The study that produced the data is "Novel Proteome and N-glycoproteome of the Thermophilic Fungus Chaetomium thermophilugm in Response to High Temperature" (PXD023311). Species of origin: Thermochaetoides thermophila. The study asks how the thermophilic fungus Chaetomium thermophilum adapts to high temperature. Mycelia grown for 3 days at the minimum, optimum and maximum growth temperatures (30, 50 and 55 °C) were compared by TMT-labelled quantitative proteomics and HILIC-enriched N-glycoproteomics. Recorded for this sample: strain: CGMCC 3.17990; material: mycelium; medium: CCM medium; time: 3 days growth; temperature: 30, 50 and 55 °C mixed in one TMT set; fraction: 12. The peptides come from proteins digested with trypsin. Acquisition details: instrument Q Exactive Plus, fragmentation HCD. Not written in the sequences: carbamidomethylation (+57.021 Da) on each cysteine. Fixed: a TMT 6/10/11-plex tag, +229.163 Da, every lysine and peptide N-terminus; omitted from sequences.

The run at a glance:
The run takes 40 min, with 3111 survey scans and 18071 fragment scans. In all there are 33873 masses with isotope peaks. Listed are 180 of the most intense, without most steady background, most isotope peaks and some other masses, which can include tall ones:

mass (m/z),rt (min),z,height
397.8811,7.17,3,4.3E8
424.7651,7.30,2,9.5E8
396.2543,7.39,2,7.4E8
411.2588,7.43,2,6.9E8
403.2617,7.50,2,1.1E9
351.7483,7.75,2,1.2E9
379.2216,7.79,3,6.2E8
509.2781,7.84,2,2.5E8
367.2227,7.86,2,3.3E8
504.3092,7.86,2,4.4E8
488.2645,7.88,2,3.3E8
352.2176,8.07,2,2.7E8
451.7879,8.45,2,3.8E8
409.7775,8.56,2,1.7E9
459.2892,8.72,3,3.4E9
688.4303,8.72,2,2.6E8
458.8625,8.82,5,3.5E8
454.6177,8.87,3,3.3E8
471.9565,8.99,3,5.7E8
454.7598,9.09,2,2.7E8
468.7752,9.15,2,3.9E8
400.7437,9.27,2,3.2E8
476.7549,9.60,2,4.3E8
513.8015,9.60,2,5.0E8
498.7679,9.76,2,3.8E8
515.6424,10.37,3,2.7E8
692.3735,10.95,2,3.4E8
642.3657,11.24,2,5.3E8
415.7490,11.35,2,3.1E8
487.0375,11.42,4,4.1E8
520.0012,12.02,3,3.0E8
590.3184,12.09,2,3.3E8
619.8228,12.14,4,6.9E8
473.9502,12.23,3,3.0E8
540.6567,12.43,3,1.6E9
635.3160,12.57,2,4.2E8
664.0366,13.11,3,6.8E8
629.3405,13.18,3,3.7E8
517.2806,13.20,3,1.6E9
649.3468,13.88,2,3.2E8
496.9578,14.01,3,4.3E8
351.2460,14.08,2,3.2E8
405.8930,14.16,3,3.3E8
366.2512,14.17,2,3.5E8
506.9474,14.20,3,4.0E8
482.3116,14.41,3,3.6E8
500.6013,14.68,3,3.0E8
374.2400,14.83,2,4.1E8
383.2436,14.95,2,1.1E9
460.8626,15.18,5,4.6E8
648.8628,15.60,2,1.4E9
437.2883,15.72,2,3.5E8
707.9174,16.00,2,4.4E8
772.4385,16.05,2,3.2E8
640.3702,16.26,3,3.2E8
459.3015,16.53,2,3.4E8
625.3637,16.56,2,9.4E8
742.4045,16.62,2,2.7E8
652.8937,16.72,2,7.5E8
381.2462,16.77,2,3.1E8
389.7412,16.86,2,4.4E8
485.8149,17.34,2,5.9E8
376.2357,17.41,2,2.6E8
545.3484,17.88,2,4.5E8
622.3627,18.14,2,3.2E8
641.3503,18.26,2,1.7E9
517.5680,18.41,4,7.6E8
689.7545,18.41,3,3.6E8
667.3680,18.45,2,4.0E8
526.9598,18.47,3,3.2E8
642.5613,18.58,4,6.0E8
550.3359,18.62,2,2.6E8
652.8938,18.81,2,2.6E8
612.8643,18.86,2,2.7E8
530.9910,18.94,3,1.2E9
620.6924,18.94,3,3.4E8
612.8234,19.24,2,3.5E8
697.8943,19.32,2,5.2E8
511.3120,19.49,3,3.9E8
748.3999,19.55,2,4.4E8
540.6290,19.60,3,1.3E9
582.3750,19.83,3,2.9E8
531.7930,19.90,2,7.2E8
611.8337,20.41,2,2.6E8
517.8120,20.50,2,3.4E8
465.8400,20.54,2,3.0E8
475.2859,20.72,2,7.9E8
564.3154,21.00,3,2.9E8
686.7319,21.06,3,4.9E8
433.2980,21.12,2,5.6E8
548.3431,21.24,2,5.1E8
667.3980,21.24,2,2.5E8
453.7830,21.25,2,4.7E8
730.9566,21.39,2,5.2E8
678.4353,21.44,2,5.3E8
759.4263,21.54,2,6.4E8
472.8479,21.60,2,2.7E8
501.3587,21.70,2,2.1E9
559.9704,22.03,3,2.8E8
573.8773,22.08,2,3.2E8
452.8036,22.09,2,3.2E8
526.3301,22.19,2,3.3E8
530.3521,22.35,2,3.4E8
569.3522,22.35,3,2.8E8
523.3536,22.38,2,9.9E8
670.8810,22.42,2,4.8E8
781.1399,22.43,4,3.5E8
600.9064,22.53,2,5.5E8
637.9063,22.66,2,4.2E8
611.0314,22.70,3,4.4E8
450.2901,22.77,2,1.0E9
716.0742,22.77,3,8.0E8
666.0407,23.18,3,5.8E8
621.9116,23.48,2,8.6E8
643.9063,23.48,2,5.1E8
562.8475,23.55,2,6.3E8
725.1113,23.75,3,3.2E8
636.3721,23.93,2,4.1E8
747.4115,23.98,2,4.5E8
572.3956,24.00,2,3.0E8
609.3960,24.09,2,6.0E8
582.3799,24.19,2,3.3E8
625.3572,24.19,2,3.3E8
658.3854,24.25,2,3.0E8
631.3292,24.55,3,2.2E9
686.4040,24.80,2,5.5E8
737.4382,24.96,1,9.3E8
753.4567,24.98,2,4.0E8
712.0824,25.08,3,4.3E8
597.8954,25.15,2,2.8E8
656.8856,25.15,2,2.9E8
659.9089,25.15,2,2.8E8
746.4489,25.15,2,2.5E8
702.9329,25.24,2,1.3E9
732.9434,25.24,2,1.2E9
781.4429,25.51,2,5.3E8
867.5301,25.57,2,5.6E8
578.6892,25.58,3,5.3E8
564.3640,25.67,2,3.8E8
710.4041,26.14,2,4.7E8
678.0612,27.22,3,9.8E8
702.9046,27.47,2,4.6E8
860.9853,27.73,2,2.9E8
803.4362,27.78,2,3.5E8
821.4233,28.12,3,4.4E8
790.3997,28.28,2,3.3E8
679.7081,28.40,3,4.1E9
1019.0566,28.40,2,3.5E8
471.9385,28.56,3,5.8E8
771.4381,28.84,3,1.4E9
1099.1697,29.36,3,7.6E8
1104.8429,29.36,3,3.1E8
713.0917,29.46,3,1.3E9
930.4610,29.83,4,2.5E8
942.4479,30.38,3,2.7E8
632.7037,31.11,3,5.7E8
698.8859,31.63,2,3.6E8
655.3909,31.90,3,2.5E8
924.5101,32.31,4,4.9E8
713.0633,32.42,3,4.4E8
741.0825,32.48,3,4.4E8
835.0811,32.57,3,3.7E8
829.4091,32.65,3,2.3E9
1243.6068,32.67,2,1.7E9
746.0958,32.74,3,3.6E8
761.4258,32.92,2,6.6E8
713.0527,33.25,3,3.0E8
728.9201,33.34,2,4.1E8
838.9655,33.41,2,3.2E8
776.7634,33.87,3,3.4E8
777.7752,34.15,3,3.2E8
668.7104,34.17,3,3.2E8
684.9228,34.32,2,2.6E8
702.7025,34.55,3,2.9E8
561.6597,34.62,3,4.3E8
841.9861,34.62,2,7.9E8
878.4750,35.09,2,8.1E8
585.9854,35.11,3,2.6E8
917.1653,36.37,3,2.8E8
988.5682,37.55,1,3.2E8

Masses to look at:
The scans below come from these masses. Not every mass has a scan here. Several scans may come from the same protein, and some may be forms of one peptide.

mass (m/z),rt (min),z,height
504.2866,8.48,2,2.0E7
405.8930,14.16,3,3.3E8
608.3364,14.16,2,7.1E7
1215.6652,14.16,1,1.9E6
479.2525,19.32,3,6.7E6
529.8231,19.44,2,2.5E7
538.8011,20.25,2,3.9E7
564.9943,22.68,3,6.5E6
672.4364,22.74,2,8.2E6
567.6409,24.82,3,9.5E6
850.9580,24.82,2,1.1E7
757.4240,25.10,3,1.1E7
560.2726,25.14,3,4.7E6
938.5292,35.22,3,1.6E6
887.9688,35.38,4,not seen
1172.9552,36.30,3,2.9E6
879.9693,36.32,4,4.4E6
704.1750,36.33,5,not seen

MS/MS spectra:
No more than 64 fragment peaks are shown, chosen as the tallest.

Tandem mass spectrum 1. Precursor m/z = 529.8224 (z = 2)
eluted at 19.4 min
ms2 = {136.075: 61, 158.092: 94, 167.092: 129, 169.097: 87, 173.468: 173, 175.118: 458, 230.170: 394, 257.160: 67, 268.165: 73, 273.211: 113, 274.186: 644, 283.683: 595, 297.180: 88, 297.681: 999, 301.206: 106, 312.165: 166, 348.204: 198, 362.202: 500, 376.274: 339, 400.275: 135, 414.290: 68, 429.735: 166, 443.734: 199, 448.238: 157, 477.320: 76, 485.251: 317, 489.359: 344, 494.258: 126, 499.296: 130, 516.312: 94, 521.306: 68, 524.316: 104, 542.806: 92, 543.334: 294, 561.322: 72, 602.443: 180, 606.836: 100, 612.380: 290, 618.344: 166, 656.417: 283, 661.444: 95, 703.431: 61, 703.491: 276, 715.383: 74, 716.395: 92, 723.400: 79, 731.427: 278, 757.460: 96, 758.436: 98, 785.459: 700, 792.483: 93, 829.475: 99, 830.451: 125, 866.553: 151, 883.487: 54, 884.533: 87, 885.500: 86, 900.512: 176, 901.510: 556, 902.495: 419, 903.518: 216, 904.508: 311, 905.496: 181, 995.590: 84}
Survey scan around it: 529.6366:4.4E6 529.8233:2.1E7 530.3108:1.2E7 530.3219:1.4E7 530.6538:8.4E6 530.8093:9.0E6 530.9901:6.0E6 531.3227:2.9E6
Peak identities: y1+ +R (175.118) | y2+ +V (274.186) | y4+ +IE (516.312) | y6+ +IE (758.436) | b1+ +A (301.206) | b2+ +I (414.290) | b3+ +E (543.334) | b4+ +I (656.417) | b5+ +E (785.459) | b6+ +V (884.533) | y1-NH3+ (158.092) | y2-NH3+ (257.160) | a1+ (273.211) | a5+ (757.460) | p-NH3++ (521.306) | intact tag (230.170)
Ranked matches:
- AIEIEVR, probability 0.98
From: Putative transporter protein (CTHT_0004540, G0RXW6, Chaetomium thermophilum)

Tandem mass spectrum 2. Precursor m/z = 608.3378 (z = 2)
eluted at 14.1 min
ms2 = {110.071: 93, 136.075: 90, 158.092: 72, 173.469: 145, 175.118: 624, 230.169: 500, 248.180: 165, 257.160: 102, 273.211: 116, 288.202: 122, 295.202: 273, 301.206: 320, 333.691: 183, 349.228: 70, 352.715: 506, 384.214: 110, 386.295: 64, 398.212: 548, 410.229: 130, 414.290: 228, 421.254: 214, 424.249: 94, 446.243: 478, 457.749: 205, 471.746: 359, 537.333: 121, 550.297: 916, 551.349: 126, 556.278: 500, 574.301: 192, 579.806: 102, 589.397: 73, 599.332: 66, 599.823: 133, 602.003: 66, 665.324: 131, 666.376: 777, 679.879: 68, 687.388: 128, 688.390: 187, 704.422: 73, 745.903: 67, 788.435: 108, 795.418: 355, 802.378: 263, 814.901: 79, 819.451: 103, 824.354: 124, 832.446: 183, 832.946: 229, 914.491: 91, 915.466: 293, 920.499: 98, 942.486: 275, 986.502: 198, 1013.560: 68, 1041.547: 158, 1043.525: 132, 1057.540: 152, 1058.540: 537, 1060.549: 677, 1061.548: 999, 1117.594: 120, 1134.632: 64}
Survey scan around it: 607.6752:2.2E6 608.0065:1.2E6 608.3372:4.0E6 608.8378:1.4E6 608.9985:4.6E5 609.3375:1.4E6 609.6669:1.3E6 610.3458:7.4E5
Peak identities: y1+ +R (175.118) | y3+ +FV (421.254) | y4+ +E (550.297) | y5+ +D (665.324) | y6+ +H (802.378) | y7+ +L (915.466) | b1+ +A (301.206) | b2+ +L (414.290) | b3+ +H (551.349) | b4+ +D (666.376) | b4++ (333.691) | b5+ +E (795.418) | b5++ (398.212) | b6+ +F (942.486) | b6++ (471.746) | b7+ +V (1041.547) | y1-NH3+ (158.092) | y2-NH3+ (257.160) | a1+ (273.211) | a2+ (386.295) | a6+ (914.491) | a7+ (1013.560) | p-H2O++ (599.332) | p-NH3++ (599.823) | immonium H (110.071) | intact tag (230.169)
Ranked matches:
- ALHDEFVR, probability 0.99
From: Succinate--CoA ligase [ADP-forming] subunit alpha, mitochondrial (CTHT_0068800, G0SH58, Chaetomium thermophilum)

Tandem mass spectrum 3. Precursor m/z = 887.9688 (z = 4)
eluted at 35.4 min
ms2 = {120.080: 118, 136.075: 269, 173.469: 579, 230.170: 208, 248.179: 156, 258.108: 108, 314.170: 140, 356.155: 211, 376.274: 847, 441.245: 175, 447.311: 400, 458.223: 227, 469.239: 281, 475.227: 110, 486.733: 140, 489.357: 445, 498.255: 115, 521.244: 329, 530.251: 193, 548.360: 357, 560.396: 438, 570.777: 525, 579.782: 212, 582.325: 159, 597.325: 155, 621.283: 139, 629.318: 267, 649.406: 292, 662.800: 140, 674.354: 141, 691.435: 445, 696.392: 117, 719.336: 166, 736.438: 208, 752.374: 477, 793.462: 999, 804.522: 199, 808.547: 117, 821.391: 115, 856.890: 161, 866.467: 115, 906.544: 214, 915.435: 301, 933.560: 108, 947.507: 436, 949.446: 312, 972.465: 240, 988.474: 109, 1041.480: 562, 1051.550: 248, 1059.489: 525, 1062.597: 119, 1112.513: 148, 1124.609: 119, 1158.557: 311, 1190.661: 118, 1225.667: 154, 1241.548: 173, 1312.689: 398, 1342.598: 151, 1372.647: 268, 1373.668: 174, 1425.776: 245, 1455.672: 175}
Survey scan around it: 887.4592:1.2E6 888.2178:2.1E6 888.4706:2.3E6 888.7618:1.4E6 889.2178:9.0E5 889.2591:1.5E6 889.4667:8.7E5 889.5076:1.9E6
Peak identities: y1+ +K (376.274) | y2+ +A (447.311) | y3+ +T (548.360) | y4+ +T (649.406) | y5+ +S (736.438) | y6+ +G (793.462) | y7+ +I (906.544) | y8+ +W[Dioxidation] (1124.609) | y9+ +T (1225.667) | y10+ +S (1312.689) | y11+ +L (1425.776) | y16++ (947.507) | b5+ (752.374) | b6+ +Y (915.435) | b7+ +G (972.465) | b8+ +S (1059.489) | b9+ +V (1158.557) | b11+ +VD (1372.647) | b8-H2O+ (1041.480) | internal VVD (314.170) | internal PGSN (356.155) | internal PGSNI (469.239) | internal PGSNIL (582.325) | immonium Y (136.075) | intact tag (230.170)
Ranked matches:
- ASYSNYGSVVDVLAPGSNILSTW[Dioxidation]IGSTTAK, probability 0.90
From: Alkaline protease-like protein (CTHT_0040330, G0S9Y5, Chaetomium thermophilum)

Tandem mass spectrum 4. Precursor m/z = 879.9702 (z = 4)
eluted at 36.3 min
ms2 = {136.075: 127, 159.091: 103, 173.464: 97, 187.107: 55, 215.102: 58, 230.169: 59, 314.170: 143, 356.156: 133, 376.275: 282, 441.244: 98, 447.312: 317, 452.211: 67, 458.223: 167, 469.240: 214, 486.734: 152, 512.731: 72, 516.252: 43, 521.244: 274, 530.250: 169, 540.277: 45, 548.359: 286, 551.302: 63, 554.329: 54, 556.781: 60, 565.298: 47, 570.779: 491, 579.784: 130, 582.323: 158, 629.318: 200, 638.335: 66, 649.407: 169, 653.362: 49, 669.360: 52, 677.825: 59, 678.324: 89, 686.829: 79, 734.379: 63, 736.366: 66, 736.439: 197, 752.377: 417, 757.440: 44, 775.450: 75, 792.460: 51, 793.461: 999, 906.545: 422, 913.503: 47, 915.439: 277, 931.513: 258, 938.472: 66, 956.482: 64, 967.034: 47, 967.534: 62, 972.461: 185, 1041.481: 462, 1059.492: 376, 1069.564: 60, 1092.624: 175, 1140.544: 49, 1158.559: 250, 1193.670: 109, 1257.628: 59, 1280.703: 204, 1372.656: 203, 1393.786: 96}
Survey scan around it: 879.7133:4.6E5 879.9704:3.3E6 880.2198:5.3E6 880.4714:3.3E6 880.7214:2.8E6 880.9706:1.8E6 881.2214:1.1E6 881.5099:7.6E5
Against scan 3, the neutral mass is about 31.99 Da lighter. The peaks in common include scan 3's b11+, y1+, y2+, y3+, y4+, y5+, y6+ and y7+. Moved by the same mass, divided by the ion's charge: that scan's y8+ to 1092.624, y9+ to 1193.670, y10+ to 1280.703, y11+ to 1393.786, y16++ to 931.513.
Peak identities: y1+ +K (376.275) | y2+ +A (447.312) | y3+ +T (548.359) | y4+ +T (649.407) | y5+ +S (736.439) | y6+ +G (793.461) | y7+ +I (906.545) | y8+ +W (1092.624) | y9+ +T (1193.670) | y10+ +S (1280.703) | y11+ +L (1393.786) | y16++ (931.513) | y17++ +A (967.034) | b3+ +ASY (551.302) | b4+ +S (638.335) | b5+ +N (752.377) | b6+ +Y (915.439) | b7+ +G (972.461) | b8+ +S (1059.492) | b9+ +V (1158.559) | b10+ +V (1257.628) | b11+ +D (1372.656) | y6-H2O+ (775.450) | b8-H2O+ (1041.481) | b9-H2O+ (1140.544) | internal SV (187.107) | internal VD (215.102) | internal VVD (314.170) | internal PGSN (356.156) | internal PGSNI (469.240) | internal PGSNIL (582.323) | immonium Y (136.075) | immonium W (159.091) | intact tag (230.169) | y17++ isotope (967.534)
Ranked matches:
- ASYSNYGSVVDVLAPGSNILSTWIGSTTAK, probability 0.99
From: Alkaline protease-like protein (CTHT_0040330, G0S9Y5, Chaetomium thermophilum)

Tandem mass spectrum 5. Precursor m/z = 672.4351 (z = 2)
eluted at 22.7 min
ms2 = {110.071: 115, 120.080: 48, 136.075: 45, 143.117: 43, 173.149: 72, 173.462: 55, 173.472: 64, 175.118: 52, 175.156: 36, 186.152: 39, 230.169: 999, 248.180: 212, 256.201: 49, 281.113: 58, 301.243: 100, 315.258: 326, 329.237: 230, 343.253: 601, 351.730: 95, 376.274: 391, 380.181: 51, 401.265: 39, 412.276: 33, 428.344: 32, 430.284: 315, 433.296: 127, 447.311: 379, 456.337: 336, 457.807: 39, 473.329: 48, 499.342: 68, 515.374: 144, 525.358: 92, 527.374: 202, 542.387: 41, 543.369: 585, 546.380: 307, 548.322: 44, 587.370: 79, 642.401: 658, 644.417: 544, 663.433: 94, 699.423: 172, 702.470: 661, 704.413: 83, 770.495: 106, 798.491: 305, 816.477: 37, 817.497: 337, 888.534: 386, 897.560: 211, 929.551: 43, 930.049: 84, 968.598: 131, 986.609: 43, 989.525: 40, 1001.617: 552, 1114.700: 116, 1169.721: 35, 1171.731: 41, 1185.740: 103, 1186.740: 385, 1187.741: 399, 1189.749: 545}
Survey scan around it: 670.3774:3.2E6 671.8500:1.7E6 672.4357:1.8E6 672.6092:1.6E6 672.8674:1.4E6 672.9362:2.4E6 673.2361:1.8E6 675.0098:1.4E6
Peak identities: y1+ +K (376.274) | y2+ +A (447.311) | y3+ +V (546.380) | y6+ +NDI (888.534) | y7+ +I (1001.617) | b1+ +L (343.253) | b2+ +I (456.337) | b5+ +NDI (798.491) | b6+ +V (897.560) | b7+ +A (968.598) | y2-NH3+ (430.284) | a1+ (315.258) | a2+ (428.344) | a3+ (542.387) | a5+ (770.495) | p-H2O++ (663.433) | intact tag (230.169)
Ranked matches:
- LINDIVAK, probability 0.90
From: UBX domain-containing protein (CTHT_0069140, G0SH90, Chaetomium thermophilum)

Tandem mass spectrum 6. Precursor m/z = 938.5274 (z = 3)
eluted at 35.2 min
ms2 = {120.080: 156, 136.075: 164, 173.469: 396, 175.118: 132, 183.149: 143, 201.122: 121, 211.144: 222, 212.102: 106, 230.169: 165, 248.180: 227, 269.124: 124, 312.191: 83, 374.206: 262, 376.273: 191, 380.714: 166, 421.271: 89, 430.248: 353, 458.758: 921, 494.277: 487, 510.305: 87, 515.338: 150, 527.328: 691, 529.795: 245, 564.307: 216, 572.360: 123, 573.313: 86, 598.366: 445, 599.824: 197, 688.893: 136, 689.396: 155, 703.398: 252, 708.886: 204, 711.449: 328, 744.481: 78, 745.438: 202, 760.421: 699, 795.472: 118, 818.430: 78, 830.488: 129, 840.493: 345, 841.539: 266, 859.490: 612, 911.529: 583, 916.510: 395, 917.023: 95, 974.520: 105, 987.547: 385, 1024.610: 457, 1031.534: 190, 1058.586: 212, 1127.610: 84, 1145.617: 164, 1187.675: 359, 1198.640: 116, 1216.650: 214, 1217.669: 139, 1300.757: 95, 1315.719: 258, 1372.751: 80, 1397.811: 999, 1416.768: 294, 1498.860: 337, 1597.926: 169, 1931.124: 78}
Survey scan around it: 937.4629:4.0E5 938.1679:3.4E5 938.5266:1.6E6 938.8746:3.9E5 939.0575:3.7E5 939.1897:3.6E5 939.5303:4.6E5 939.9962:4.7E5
Peak identities: y1+ +R (175.118) | y5+ (527.328) | y6+ +A (598.366) | y7+ +L (711.449) | y8+ +E (840.493) | y9+ +A (911.529) | y10+ +L (1024.610) | y11+ +Y (1187.675) | y12+ +L (1300.757) | y13+ +P (1397.811) | y14+ +T (1498.860) | y15+ +V (1597.926) | b3+ +SVV (515.338) | b4+ +G (572.360) | b5+ +M (703.398) | b6+ +G (760.421) | b7+ +V (859.490) | b8+ +G (916.510) | b9+ +A (987.547) | b10+ +A (1058.586) | b11+ +S (1145.617) | b12+ +A (1216.650) | b13+ +V (1315.719) | b14+ +T (1416.768) | y5-NH3+ (510.305) | b11-H2O+ (1127.610) | b12-H2O+ (1198.640) | internal PL-CO (183.149) | internal VT (201.122) | internal PL (211.144) | internal TPL (312.191) | internal PLY (374.206) | immonium Y (136.075) | intact tag (230.169)
Ranked matches:
- SVVGMGVGAASAVTPLYLAELAPAAIR, probability 0.99
From: Putative transporter protein (CTHT_0004540, G0RXW6, Chaetomium thermophilum)

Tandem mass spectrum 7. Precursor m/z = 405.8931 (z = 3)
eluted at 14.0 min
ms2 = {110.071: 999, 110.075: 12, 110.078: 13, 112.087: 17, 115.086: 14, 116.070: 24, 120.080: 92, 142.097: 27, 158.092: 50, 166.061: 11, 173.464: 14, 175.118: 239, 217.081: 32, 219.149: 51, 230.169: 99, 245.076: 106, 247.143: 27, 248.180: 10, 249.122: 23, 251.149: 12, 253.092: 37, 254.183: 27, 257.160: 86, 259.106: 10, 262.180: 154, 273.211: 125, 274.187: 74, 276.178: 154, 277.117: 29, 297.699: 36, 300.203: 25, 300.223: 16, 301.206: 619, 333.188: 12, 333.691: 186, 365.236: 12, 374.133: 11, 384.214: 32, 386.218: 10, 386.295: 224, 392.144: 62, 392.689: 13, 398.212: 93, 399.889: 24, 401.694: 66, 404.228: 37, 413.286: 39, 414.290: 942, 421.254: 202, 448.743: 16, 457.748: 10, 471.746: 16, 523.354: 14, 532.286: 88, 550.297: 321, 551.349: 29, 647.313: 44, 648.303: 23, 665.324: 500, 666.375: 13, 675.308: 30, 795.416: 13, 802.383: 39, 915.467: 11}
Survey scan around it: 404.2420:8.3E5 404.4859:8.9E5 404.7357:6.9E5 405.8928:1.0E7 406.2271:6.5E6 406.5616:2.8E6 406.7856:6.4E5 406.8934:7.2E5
Same neutral mass as scan 2, at another charge and at about the same time. The peaks in common include that scan's b5++, b6++, y1+, y3+, y4+, y5+, y6+ and y7+.
Peak identities: y1+ +R (175.118) | y2+ +V (274.187) | y3+ +F (421.254) | y4+ +E (550.297) | y5+ +D (665.324) | y6+ +H (802.383) | y6++ (401.694) | y7+ +L (915.467) | b1+ +A (301.206) | b2+ +L (414.290) | b3+ +H (551.349) | b3++ (276.178) | b4+ +D (666.375) | b4++ (333.691) | b5+ +E (795.416) | b5++ (398.212) | b6++ +F (471.746) | y1-NH3+ (158.092) | y2-NH3+ (257.160) | y3-NH3+ (404.228) | y4-H2O+ (532.286) | y5-H2O+ (647.313) | y5-NH3+ (648.303) | y6-H2O++ (392.689) | a1+ (273.211) | a2+ (386.295) | a3+ (523.354) | p-H2O+++ (399.889) | internal DE-CO (217.081) | internal FV-CO (219.149) | internal DE (245.076) | internal FV (247.143) | internal EF-CO (249.122) | internal LH (251.149) | internal HD (253.092) | internal EF-H2O (259.106) | internal EF (277.117) | internal DEF-H2O (374.133) | internal DEF (392.144) | immonium H (110.071) | immonium R-NH3 (112.087) | immonium F (120.080) | intact tag (230.169)
Ranked matches:
- ALHDEFVR, probability 0.99
From: Succinate--CoA ligase [ADP-forming] subunit alpha, mitochondrial (CTHT_0068800, G0SH58, Chaetomium thermophilum)

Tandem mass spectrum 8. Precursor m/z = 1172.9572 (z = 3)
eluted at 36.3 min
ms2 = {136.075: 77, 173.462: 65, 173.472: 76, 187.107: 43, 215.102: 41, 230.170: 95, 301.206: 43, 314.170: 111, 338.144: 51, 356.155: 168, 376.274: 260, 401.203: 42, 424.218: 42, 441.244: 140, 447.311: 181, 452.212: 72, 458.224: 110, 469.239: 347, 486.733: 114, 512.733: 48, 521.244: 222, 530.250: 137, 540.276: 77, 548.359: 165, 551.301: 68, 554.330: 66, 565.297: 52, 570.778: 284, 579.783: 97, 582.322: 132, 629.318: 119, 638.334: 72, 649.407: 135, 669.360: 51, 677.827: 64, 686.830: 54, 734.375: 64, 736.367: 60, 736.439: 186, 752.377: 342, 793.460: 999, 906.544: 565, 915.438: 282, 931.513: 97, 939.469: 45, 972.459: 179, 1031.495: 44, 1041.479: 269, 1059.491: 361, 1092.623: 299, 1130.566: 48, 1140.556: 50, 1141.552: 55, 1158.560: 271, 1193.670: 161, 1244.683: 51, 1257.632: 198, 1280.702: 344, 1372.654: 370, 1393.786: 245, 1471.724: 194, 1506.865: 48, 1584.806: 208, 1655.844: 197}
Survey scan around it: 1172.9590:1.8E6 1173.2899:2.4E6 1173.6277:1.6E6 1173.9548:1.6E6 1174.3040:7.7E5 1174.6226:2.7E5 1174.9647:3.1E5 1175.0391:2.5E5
The same neutral mass as scan 4, in a different charge state and at about the same time. Shared peaks include scan 4's y5+, y6+, y7+, y8+, y9+, y10+, y11+ and y16++.
Peak identities: y1+ +K (376.274) | y2+ +A (447.311) | y3+ +T (548.359) | y4+ +T (649.407) | y5+ +S (736.439) | y6+ +G (793.460) | y7+ +I (906.544) | y8+ +W (1092.623) | y9+ +T (1193.670) | y10+ +S (1280.702) | y11+ +L (1393.786) | y12+ +I (1506.865) | y16++ (931.513) | b1+ +A (301.206) | b3+ +SY (551.301) | b4+ +S (638.334) | b5+ +N (752.377) | b6+ +Y (915.438) | b7+ +G (972.459) | b8+ +S (1059.491) | b9+ +V (1158.560) | b10+ +V (1257.632) | b11+ +D (1372.654) | b12+ +V (1471.724) | b13+ +L (1584.806) | b14+ +A (1655.844) | b8-H2O+ (1041.479) | b9-H2O+ (1140.556) | a8+ (1031.495) | a9+ (1130.566) | internal SV (187.107) | internal VD (215.102) | internal VVD (314.170) | internal PGSN (356.155) | internal SVVD (401.203) | internal PGSNI (469.239) | internal PGSNIL (582.322) | immonium Y (136.075) | intact tag (230.170) | b9-H2O+ isotope (1141.552)
Ranked matches:
- ASYSNYGSVVDVLAPGSNILSTWIGSTTAK, probability 0.99
From: Alkaline protease-like protein (CTHT_0040330, G0S9Y5, Chaetomium thermophilum)

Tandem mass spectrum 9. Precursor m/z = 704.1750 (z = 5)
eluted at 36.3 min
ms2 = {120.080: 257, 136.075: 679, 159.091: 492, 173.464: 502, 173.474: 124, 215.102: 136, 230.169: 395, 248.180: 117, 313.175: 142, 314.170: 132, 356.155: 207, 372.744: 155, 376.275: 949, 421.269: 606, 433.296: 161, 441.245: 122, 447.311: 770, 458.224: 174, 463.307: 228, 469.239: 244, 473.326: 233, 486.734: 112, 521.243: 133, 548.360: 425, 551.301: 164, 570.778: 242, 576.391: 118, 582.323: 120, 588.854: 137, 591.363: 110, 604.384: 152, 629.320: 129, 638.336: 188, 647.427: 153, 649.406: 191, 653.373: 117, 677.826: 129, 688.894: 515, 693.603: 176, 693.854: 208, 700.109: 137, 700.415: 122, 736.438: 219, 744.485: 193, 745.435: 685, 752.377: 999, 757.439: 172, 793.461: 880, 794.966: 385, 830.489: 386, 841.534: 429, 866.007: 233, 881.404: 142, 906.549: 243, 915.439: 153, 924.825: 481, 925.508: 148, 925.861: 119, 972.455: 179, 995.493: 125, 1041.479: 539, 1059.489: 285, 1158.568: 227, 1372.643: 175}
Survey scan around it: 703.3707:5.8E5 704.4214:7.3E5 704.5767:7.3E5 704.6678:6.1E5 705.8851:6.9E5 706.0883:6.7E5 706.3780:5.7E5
The same neutral mass as scan 8, in a different charge state and at about the same time. The peaks in common include that scan's b11+, y1+, y2+, y3+, y4+, y5+, y6+ and y7+.
Peak identities: y1+ +K (376.275) | y2+ +A (447.311) | y3+ +T (548.360) | y4+ +T (649.406) | y5+ +S (736.438) | y6+ +G (793.461) | y7+ +I (906.549) | b3+ +ASY (551.301) | b4+ +S (638.336) | b5+ +N (752.377) | b6+ +Y (915.439) | b7+ +G (972.455) | b8+ +S (1059.489) | b9+ +V (1158.568) | b11+ +VD (1372.643) | b8-H2O+ (1041.479) | internal VD (215.102) | internal VVD (314.170) | internal PGSN (356.155) | internal PGSNI (469.239) | internal PGSNIL (582.323) | immonium Y (136.075) | immonium W (159.091) | intact tag (230.169)
Ranked matches:
- ASYSNYGSVVDVLAPGSNILSTWIGSTTAK, probability 0.99
From: Alkaline protease-like protein (CTHT_0040330, G0S9Y5, Chaetomium thermophilum)
Probable second peptide in the scan: LKDVFDEAIVAALEPPALSK (4+), giving y2+ (463.307) | y3+ (576.391) | y4+ (647.427) | y5+ (744.485) | y6+ (841.534)

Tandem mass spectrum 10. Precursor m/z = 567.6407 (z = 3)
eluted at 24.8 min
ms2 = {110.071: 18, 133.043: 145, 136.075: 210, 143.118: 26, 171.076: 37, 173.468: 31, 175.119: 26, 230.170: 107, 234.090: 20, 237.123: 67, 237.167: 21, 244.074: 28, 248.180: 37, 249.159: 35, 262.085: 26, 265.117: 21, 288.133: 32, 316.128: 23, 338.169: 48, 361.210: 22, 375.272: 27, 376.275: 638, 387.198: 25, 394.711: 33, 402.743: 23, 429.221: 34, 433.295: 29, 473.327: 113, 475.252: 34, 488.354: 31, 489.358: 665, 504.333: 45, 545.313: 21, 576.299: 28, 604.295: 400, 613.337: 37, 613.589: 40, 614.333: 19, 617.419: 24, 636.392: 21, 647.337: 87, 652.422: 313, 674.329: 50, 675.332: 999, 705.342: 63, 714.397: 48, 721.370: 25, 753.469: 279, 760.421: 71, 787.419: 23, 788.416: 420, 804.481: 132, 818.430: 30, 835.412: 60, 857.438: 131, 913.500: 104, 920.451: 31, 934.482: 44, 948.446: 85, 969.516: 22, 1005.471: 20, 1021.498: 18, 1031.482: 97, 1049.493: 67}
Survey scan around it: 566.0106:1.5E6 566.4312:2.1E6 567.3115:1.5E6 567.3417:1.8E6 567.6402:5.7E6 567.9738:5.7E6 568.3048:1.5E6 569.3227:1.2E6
Peak identities: y1+ +K (376.275) | y2+ +I (489.358) | y3+ +Y (652.422) | y4+ +T (753.469) | y5+ +C (913.500) | b1+ +M (361.210) | b3+ +GG (475.252) | b4+ +E (604.295) | b5+ +A (675.332) | b6+ +L (788.416) | b7+ +C (948.446) | b8+ +T (1049.493) | b8-H2O+ (1031.482) | a4+ (576.299) | a5+ (647.337) | a6+ (760.421) | a7+ (920.451) | a8+ (1021.498) | internal CT-CO (234.090) | internal TY-CO (237.123) | internal CT-H2O (244.074) | internal CT (262.085) | internal TY (265.117) | immonium C(cam) (133.043) | immonium Y (136.075) | intact tag (230.170)
Ranked matches:
- MGGEALCTYIK, probability 0.99
From: Alkaline protease-like protein (CTHT_0040330, G0S9Y5, Chaetomium thermophilum)

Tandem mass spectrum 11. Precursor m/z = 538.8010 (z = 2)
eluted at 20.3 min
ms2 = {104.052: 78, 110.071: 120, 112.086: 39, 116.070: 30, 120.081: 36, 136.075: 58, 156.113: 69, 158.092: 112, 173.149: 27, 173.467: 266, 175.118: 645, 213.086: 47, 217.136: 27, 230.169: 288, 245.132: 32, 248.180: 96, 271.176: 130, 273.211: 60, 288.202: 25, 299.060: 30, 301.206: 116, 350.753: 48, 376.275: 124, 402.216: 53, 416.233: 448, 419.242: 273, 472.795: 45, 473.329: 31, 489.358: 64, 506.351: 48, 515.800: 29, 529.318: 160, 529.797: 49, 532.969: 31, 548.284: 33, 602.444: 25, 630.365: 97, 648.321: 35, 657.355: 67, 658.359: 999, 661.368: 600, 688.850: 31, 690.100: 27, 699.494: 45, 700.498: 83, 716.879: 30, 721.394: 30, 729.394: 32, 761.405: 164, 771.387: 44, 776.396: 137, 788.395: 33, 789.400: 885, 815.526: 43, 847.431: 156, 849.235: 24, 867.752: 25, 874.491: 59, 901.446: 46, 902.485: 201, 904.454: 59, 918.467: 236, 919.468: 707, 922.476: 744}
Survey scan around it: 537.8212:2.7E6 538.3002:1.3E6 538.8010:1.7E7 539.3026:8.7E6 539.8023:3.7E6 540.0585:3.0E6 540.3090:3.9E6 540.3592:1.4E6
Peak identities: y1+ +R (175.118) | y2+ +I (288.202) | y3+ +M (419.242) | y4+ +E (548.284) | y5+ +L (661.368) | y6+ +D (776.396) | b1+ +A (301.206) | b2+ +D (416.233) | b3+ +L (529.318) | b4+ +E (658.359) | b5+ +M (789.400) | b6+ +I (902.485) | y1-NH3+ (158.092) | y2-NH3+ (271.176) | y3-NH3+ (402.216) | b5-H2O+ (771.387) | a1+ (273.211) | a4+ (630.365) | a5+ (761.405) | a6+ (874.491) | p-H2O++ (529.797) | internal MI-CO (217.136) | internal MI (245.132) | immonium M (104.052) | immonium R-NH3 (112.086) | intact tag (230.169)
Ranked matches:
- ADLEMIR, probability 0.99
From: UBX domain-containing protein (CTHT_0069140, G0SH90, Chaetomium thermophilum)

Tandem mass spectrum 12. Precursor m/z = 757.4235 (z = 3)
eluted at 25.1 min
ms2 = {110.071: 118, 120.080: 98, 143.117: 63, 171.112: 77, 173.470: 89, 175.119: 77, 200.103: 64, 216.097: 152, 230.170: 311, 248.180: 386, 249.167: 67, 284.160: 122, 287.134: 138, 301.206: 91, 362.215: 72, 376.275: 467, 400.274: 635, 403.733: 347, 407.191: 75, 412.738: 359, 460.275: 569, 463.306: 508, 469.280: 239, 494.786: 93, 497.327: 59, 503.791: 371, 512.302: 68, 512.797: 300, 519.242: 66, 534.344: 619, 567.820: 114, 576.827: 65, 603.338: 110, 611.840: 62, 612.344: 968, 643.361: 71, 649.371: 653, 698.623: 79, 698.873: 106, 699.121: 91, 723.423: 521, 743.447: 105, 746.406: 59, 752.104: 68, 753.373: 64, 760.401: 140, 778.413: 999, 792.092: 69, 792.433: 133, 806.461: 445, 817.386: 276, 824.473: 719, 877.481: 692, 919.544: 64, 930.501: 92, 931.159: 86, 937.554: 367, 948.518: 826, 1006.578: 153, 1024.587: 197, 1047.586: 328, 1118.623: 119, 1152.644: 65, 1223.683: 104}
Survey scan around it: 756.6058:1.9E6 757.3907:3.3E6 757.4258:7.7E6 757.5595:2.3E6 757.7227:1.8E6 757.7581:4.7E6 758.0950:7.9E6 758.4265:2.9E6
Peak identities: y1+ +K (376.275) | y2+ +S (463.306) | y3+ +A (534.344) | y4+ +D (649.371) | y5+ +E (778.413) | y6+ +V (877.481) | y7+ +A (948.518) | y8+ +V (1047.586) | y9+ +A (1118.623) | b1+ +A (301.206) | b2+ +V (400.274) | b3+ +P (497.327) | b5+ +PE (723.423) | b6+ +T (824.473) | b7+ +L (937.554) | b8+ +S (1024.587) | b9+ +Q (1152.644) | b10+ +A (1223.683) | y5-H2O+ (760.401) | y7-H2O+ (930.501) | b6-H2O+ (806.461) | b7-H2O+ (919.544) | b8-H2O+ (1006.578) | internal AV-CO (143.117) | internal AV (171.112) | internal QA (200.103) | internal SQ (216.097) | internal SQA (287.134) | intact tag (230.170)
Ranked matches:
- AVPPETLSQAVAVEDASK, probability 0.99
From: Lipoyl synthase, mitochondrial (CTHT_0014790, G0S1T9, Chaetomium thermophilum)

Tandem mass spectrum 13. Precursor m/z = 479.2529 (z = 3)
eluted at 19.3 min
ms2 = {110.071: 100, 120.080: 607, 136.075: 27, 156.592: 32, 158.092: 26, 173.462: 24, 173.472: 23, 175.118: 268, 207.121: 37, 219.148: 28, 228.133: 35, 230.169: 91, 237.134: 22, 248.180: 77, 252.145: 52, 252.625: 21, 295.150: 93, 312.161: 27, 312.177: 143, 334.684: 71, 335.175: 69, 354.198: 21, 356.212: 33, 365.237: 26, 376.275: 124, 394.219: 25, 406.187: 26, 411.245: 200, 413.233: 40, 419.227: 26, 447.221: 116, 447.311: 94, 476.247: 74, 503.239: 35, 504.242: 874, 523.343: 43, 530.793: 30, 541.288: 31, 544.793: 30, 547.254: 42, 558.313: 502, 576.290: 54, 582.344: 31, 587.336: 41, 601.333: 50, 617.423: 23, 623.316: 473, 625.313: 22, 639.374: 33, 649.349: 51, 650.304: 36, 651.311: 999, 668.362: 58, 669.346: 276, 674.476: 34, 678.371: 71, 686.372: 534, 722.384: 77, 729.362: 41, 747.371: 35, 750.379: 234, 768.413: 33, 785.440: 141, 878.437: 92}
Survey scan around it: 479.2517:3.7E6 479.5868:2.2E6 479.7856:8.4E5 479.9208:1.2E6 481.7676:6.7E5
Peak identities: y1+ +R (175.118) | y2+ +H (312.177) | y2++ (156.592) | y3+ +V (411.245) | y4+ +F (558.313) | y5+ +Q (686.372) | y6+ +V (785.440) | b2+ +GC (447.221) | b3+ +G (504.242) | b4+ +F (651.311) | b5+ +V (750.379) | b6+ +Q (878.437) | y1-NH3+ (158.092) | y2-NH3+ (295.150) | y3-NH3+ (394.219) | y4-NH3+ (541.288) | y5-NH3+ (669.346) | y5-NH3++ (335.175) | y6-NH3+ (768.413) | a2+ (419.227) | a3+ (476.247) | a4+ (623.316) | a5+ (722.384) | internal VQ (228.133) | internal VH (237.134) | immonium H (110.071) | immonium F (120.080) | intact tag (230.169)
Ranked matches:
- GCGFVQFVHR, probability 0.99
From: RRM domain-containing protein (CTHT_0055850, G0SC42, Chaetomium thermophilum)

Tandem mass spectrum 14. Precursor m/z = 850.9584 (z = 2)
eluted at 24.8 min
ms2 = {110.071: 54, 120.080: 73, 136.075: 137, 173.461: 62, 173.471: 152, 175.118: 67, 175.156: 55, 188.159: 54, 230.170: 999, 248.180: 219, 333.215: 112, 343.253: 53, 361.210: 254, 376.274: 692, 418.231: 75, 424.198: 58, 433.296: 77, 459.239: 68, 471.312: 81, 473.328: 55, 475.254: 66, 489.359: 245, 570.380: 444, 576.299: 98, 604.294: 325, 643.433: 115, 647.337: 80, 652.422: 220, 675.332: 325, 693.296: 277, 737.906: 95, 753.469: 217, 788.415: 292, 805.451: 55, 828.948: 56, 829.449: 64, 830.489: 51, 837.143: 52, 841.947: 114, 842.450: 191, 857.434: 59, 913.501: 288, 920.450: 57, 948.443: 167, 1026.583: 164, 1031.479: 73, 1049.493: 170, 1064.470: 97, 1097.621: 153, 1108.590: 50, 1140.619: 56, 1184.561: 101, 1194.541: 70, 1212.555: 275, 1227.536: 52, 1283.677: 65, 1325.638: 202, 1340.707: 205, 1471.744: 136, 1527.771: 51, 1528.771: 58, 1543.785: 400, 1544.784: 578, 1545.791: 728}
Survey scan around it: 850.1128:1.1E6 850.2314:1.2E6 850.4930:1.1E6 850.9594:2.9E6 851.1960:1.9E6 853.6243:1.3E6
The same neutral mass as scan 10, in a different charge state and at about the same time. Shared peaks include that scan's b6+, b7+, b8+, y1+, y2+, y3+, y4+ and y5+.
Peak identities: y1+ +K (376.274) | y2+ +I (489.359) | y3+ +Y (652.422) | y4+ +T (753.469) | y5+ +C (913.501) | y6+ +L (1026.583) | y7+ +A (1097.621) | y9+ +GE (1283.677) | y10+ +G (1340.707) | b1+ +M (361.210) | b2+ +G (418.231) | b3+ +G (475.254) | b4+ +E (604.294) | b5+ +A (675.332) | b6+ +L (788.415) | b7+ +C (948.443) | b8+ +T (1049.493) | b9+ +Y (1212.555) | b10+ +I (1325.638) | b8-H2O+ (1031.479) | b9-H2O+ (1194.541) | a1+ (333.215) | a4+ (576.299) | a5+ (647.337) | a7+ (920.450) | a9+ (1184.561) | p-H2O++ (841.947) | p-NH3++ (842.450) | immonium Y (136.075) | intact tag (230.170)
Ranked matches:
- MGGEALCTYIK, probability 0.99
From: Alkaline protease-like protein (CTHT_0040330, G0S9Y5, Chaetomium thermophilum)

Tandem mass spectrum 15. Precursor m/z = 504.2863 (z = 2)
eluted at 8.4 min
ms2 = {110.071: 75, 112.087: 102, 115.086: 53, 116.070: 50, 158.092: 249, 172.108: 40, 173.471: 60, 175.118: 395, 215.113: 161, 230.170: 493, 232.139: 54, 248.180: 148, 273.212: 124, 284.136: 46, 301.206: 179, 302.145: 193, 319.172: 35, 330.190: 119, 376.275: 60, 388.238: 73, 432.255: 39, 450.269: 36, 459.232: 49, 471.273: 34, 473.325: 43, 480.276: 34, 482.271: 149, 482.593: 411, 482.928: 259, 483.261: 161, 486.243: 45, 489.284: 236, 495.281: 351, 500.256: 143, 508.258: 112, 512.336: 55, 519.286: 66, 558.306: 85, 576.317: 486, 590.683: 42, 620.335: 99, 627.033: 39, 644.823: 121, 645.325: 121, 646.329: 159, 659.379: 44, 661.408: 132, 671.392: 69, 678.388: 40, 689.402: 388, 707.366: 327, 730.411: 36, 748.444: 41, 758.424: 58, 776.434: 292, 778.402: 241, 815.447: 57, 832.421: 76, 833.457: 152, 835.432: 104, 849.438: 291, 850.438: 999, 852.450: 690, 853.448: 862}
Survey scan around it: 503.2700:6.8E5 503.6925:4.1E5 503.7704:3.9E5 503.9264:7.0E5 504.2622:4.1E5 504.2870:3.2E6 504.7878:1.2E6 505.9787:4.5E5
Peak identities: y1+ +R (175.118) | y2+ +G (232.139) | y3+ +S (319.172) | y4+ +L (432.255) | y5+ +S (519.286) | y6+ +T (620.335) | y7+ +S (707.366) | b1+ +A (301.206) | b2+ +S (388.238) | b3+ +T (489.284) | b4+ +S (576.317) | b5+ +L (689.402) | b6+ +S (776.434) | b7+ +G (833.457) | y1-NH3+ (158.092) | y2-NH3+ (215.113) | y3-NH3+ (302.145) | b3-H2O+ (471.273) | b4-H2O+ (558.306) | b5-H2O+ (671.392) | b6-H2O+ (758.424) | b7-H2O+ (815.447) | a1+ (273.212) | a5+ (661.408) | a6+ (748.444) | p-H2O++ (495.281) | immonium R-NH3 (112.087) | intact tag (230.170)
Ranked matches:
- ASTSLSGR, probability 0.99
From: UBX domain-containing protein (CTHT_0069140, G0SH90, Chaetomium thermophilum)

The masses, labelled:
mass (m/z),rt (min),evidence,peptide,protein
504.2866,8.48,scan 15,ASTSLSGR,UBX domain-containing protein (G0SH90)
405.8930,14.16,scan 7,ALHDEFVR,"Succinate--CoA ligase [ADP-forming] subunit alpha, mitochondrial (G0SH58)"
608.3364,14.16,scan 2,ALHDEFVR,"Succinate--CoA ligase [ADP-forming] subunit alpha, mitochondrial (G0SH58)"
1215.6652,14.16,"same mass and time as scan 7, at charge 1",ALHDEFVR,"Succinate--CoA ligase [ADP-forming] subunit alpha, mitochondrial (G0SH58)"
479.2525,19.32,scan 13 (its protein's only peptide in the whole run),GCGFVQFVHR,RRM domain-containing protein (G0SC42) (rests on one peptide)
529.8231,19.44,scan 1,AIEIEVR,Putative transporter protein (G0RXW6)
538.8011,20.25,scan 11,ADLEMIR,UBX domain-containing protein (G0SH90)
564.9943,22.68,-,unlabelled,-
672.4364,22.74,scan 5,LINDIVAK,UBX domain-containing protein (G0SH90)
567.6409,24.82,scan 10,MGGEALCTYIK,Alkaline protease-like protein (G0S9Y5)
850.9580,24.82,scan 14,MGGEALCTYIK,Alkaline protease-like protein (G0S9Y5)
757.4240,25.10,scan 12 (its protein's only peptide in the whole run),AVPPETLSQAVAVEDASK,"Lipoyl synthase, mitochondrial (G0S1T9) (rests on one peptide)"
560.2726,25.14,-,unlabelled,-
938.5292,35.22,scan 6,SVVGMGVGAASAVTPLYLAELAPAAIR,Putative transporter protein (G0RXW6)
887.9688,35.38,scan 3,ASYSNYGSVVDVLAPGSNILSTW[Dioxidation]IGSTTAK,Alkaline protease-like protein (G0S9Y5)
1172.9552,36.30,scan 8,ASYSNYGSVVDVLAPGSNILSTWIGSTTAK,Alkaline protease-like protein (G0S9Y5)
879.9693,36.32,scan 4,ASYSNYGSVVDVLAPGSNILSTWIGSTTAK,Alkaline protease-like protein (G0S9Y5)
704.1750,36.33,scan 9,ASYSNYGSVVDVLAPGSNILSTWIGSTTAK,Alkaline protease-like protein (G0S9Y5)

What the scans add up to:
- Scans 1 and 6: 2 peptides of Putative transporter protein (CTHT_0004540, G0RXW6, Chaetomium thermophilum). These scans cover residues 163-189 and 283-289 of its 548 residues.
- Scans 3, 4, 8, 9, 10 and 14: 2 peptides of Alkaline protease-like protein (CTHT_0040330, G0S9Y5, Chaetomium thermophilum). These scans cover residues 305-334 and 361-371 of its 399 residues.
- Scans 5, 11 and 15: 3 peptides of UBX domain-containing protein (CTHT_0069140, G0SH90, Chaetomium thermophilum). These scans cover residues 115-122, 202-208 and 323-330 of its 367 residues.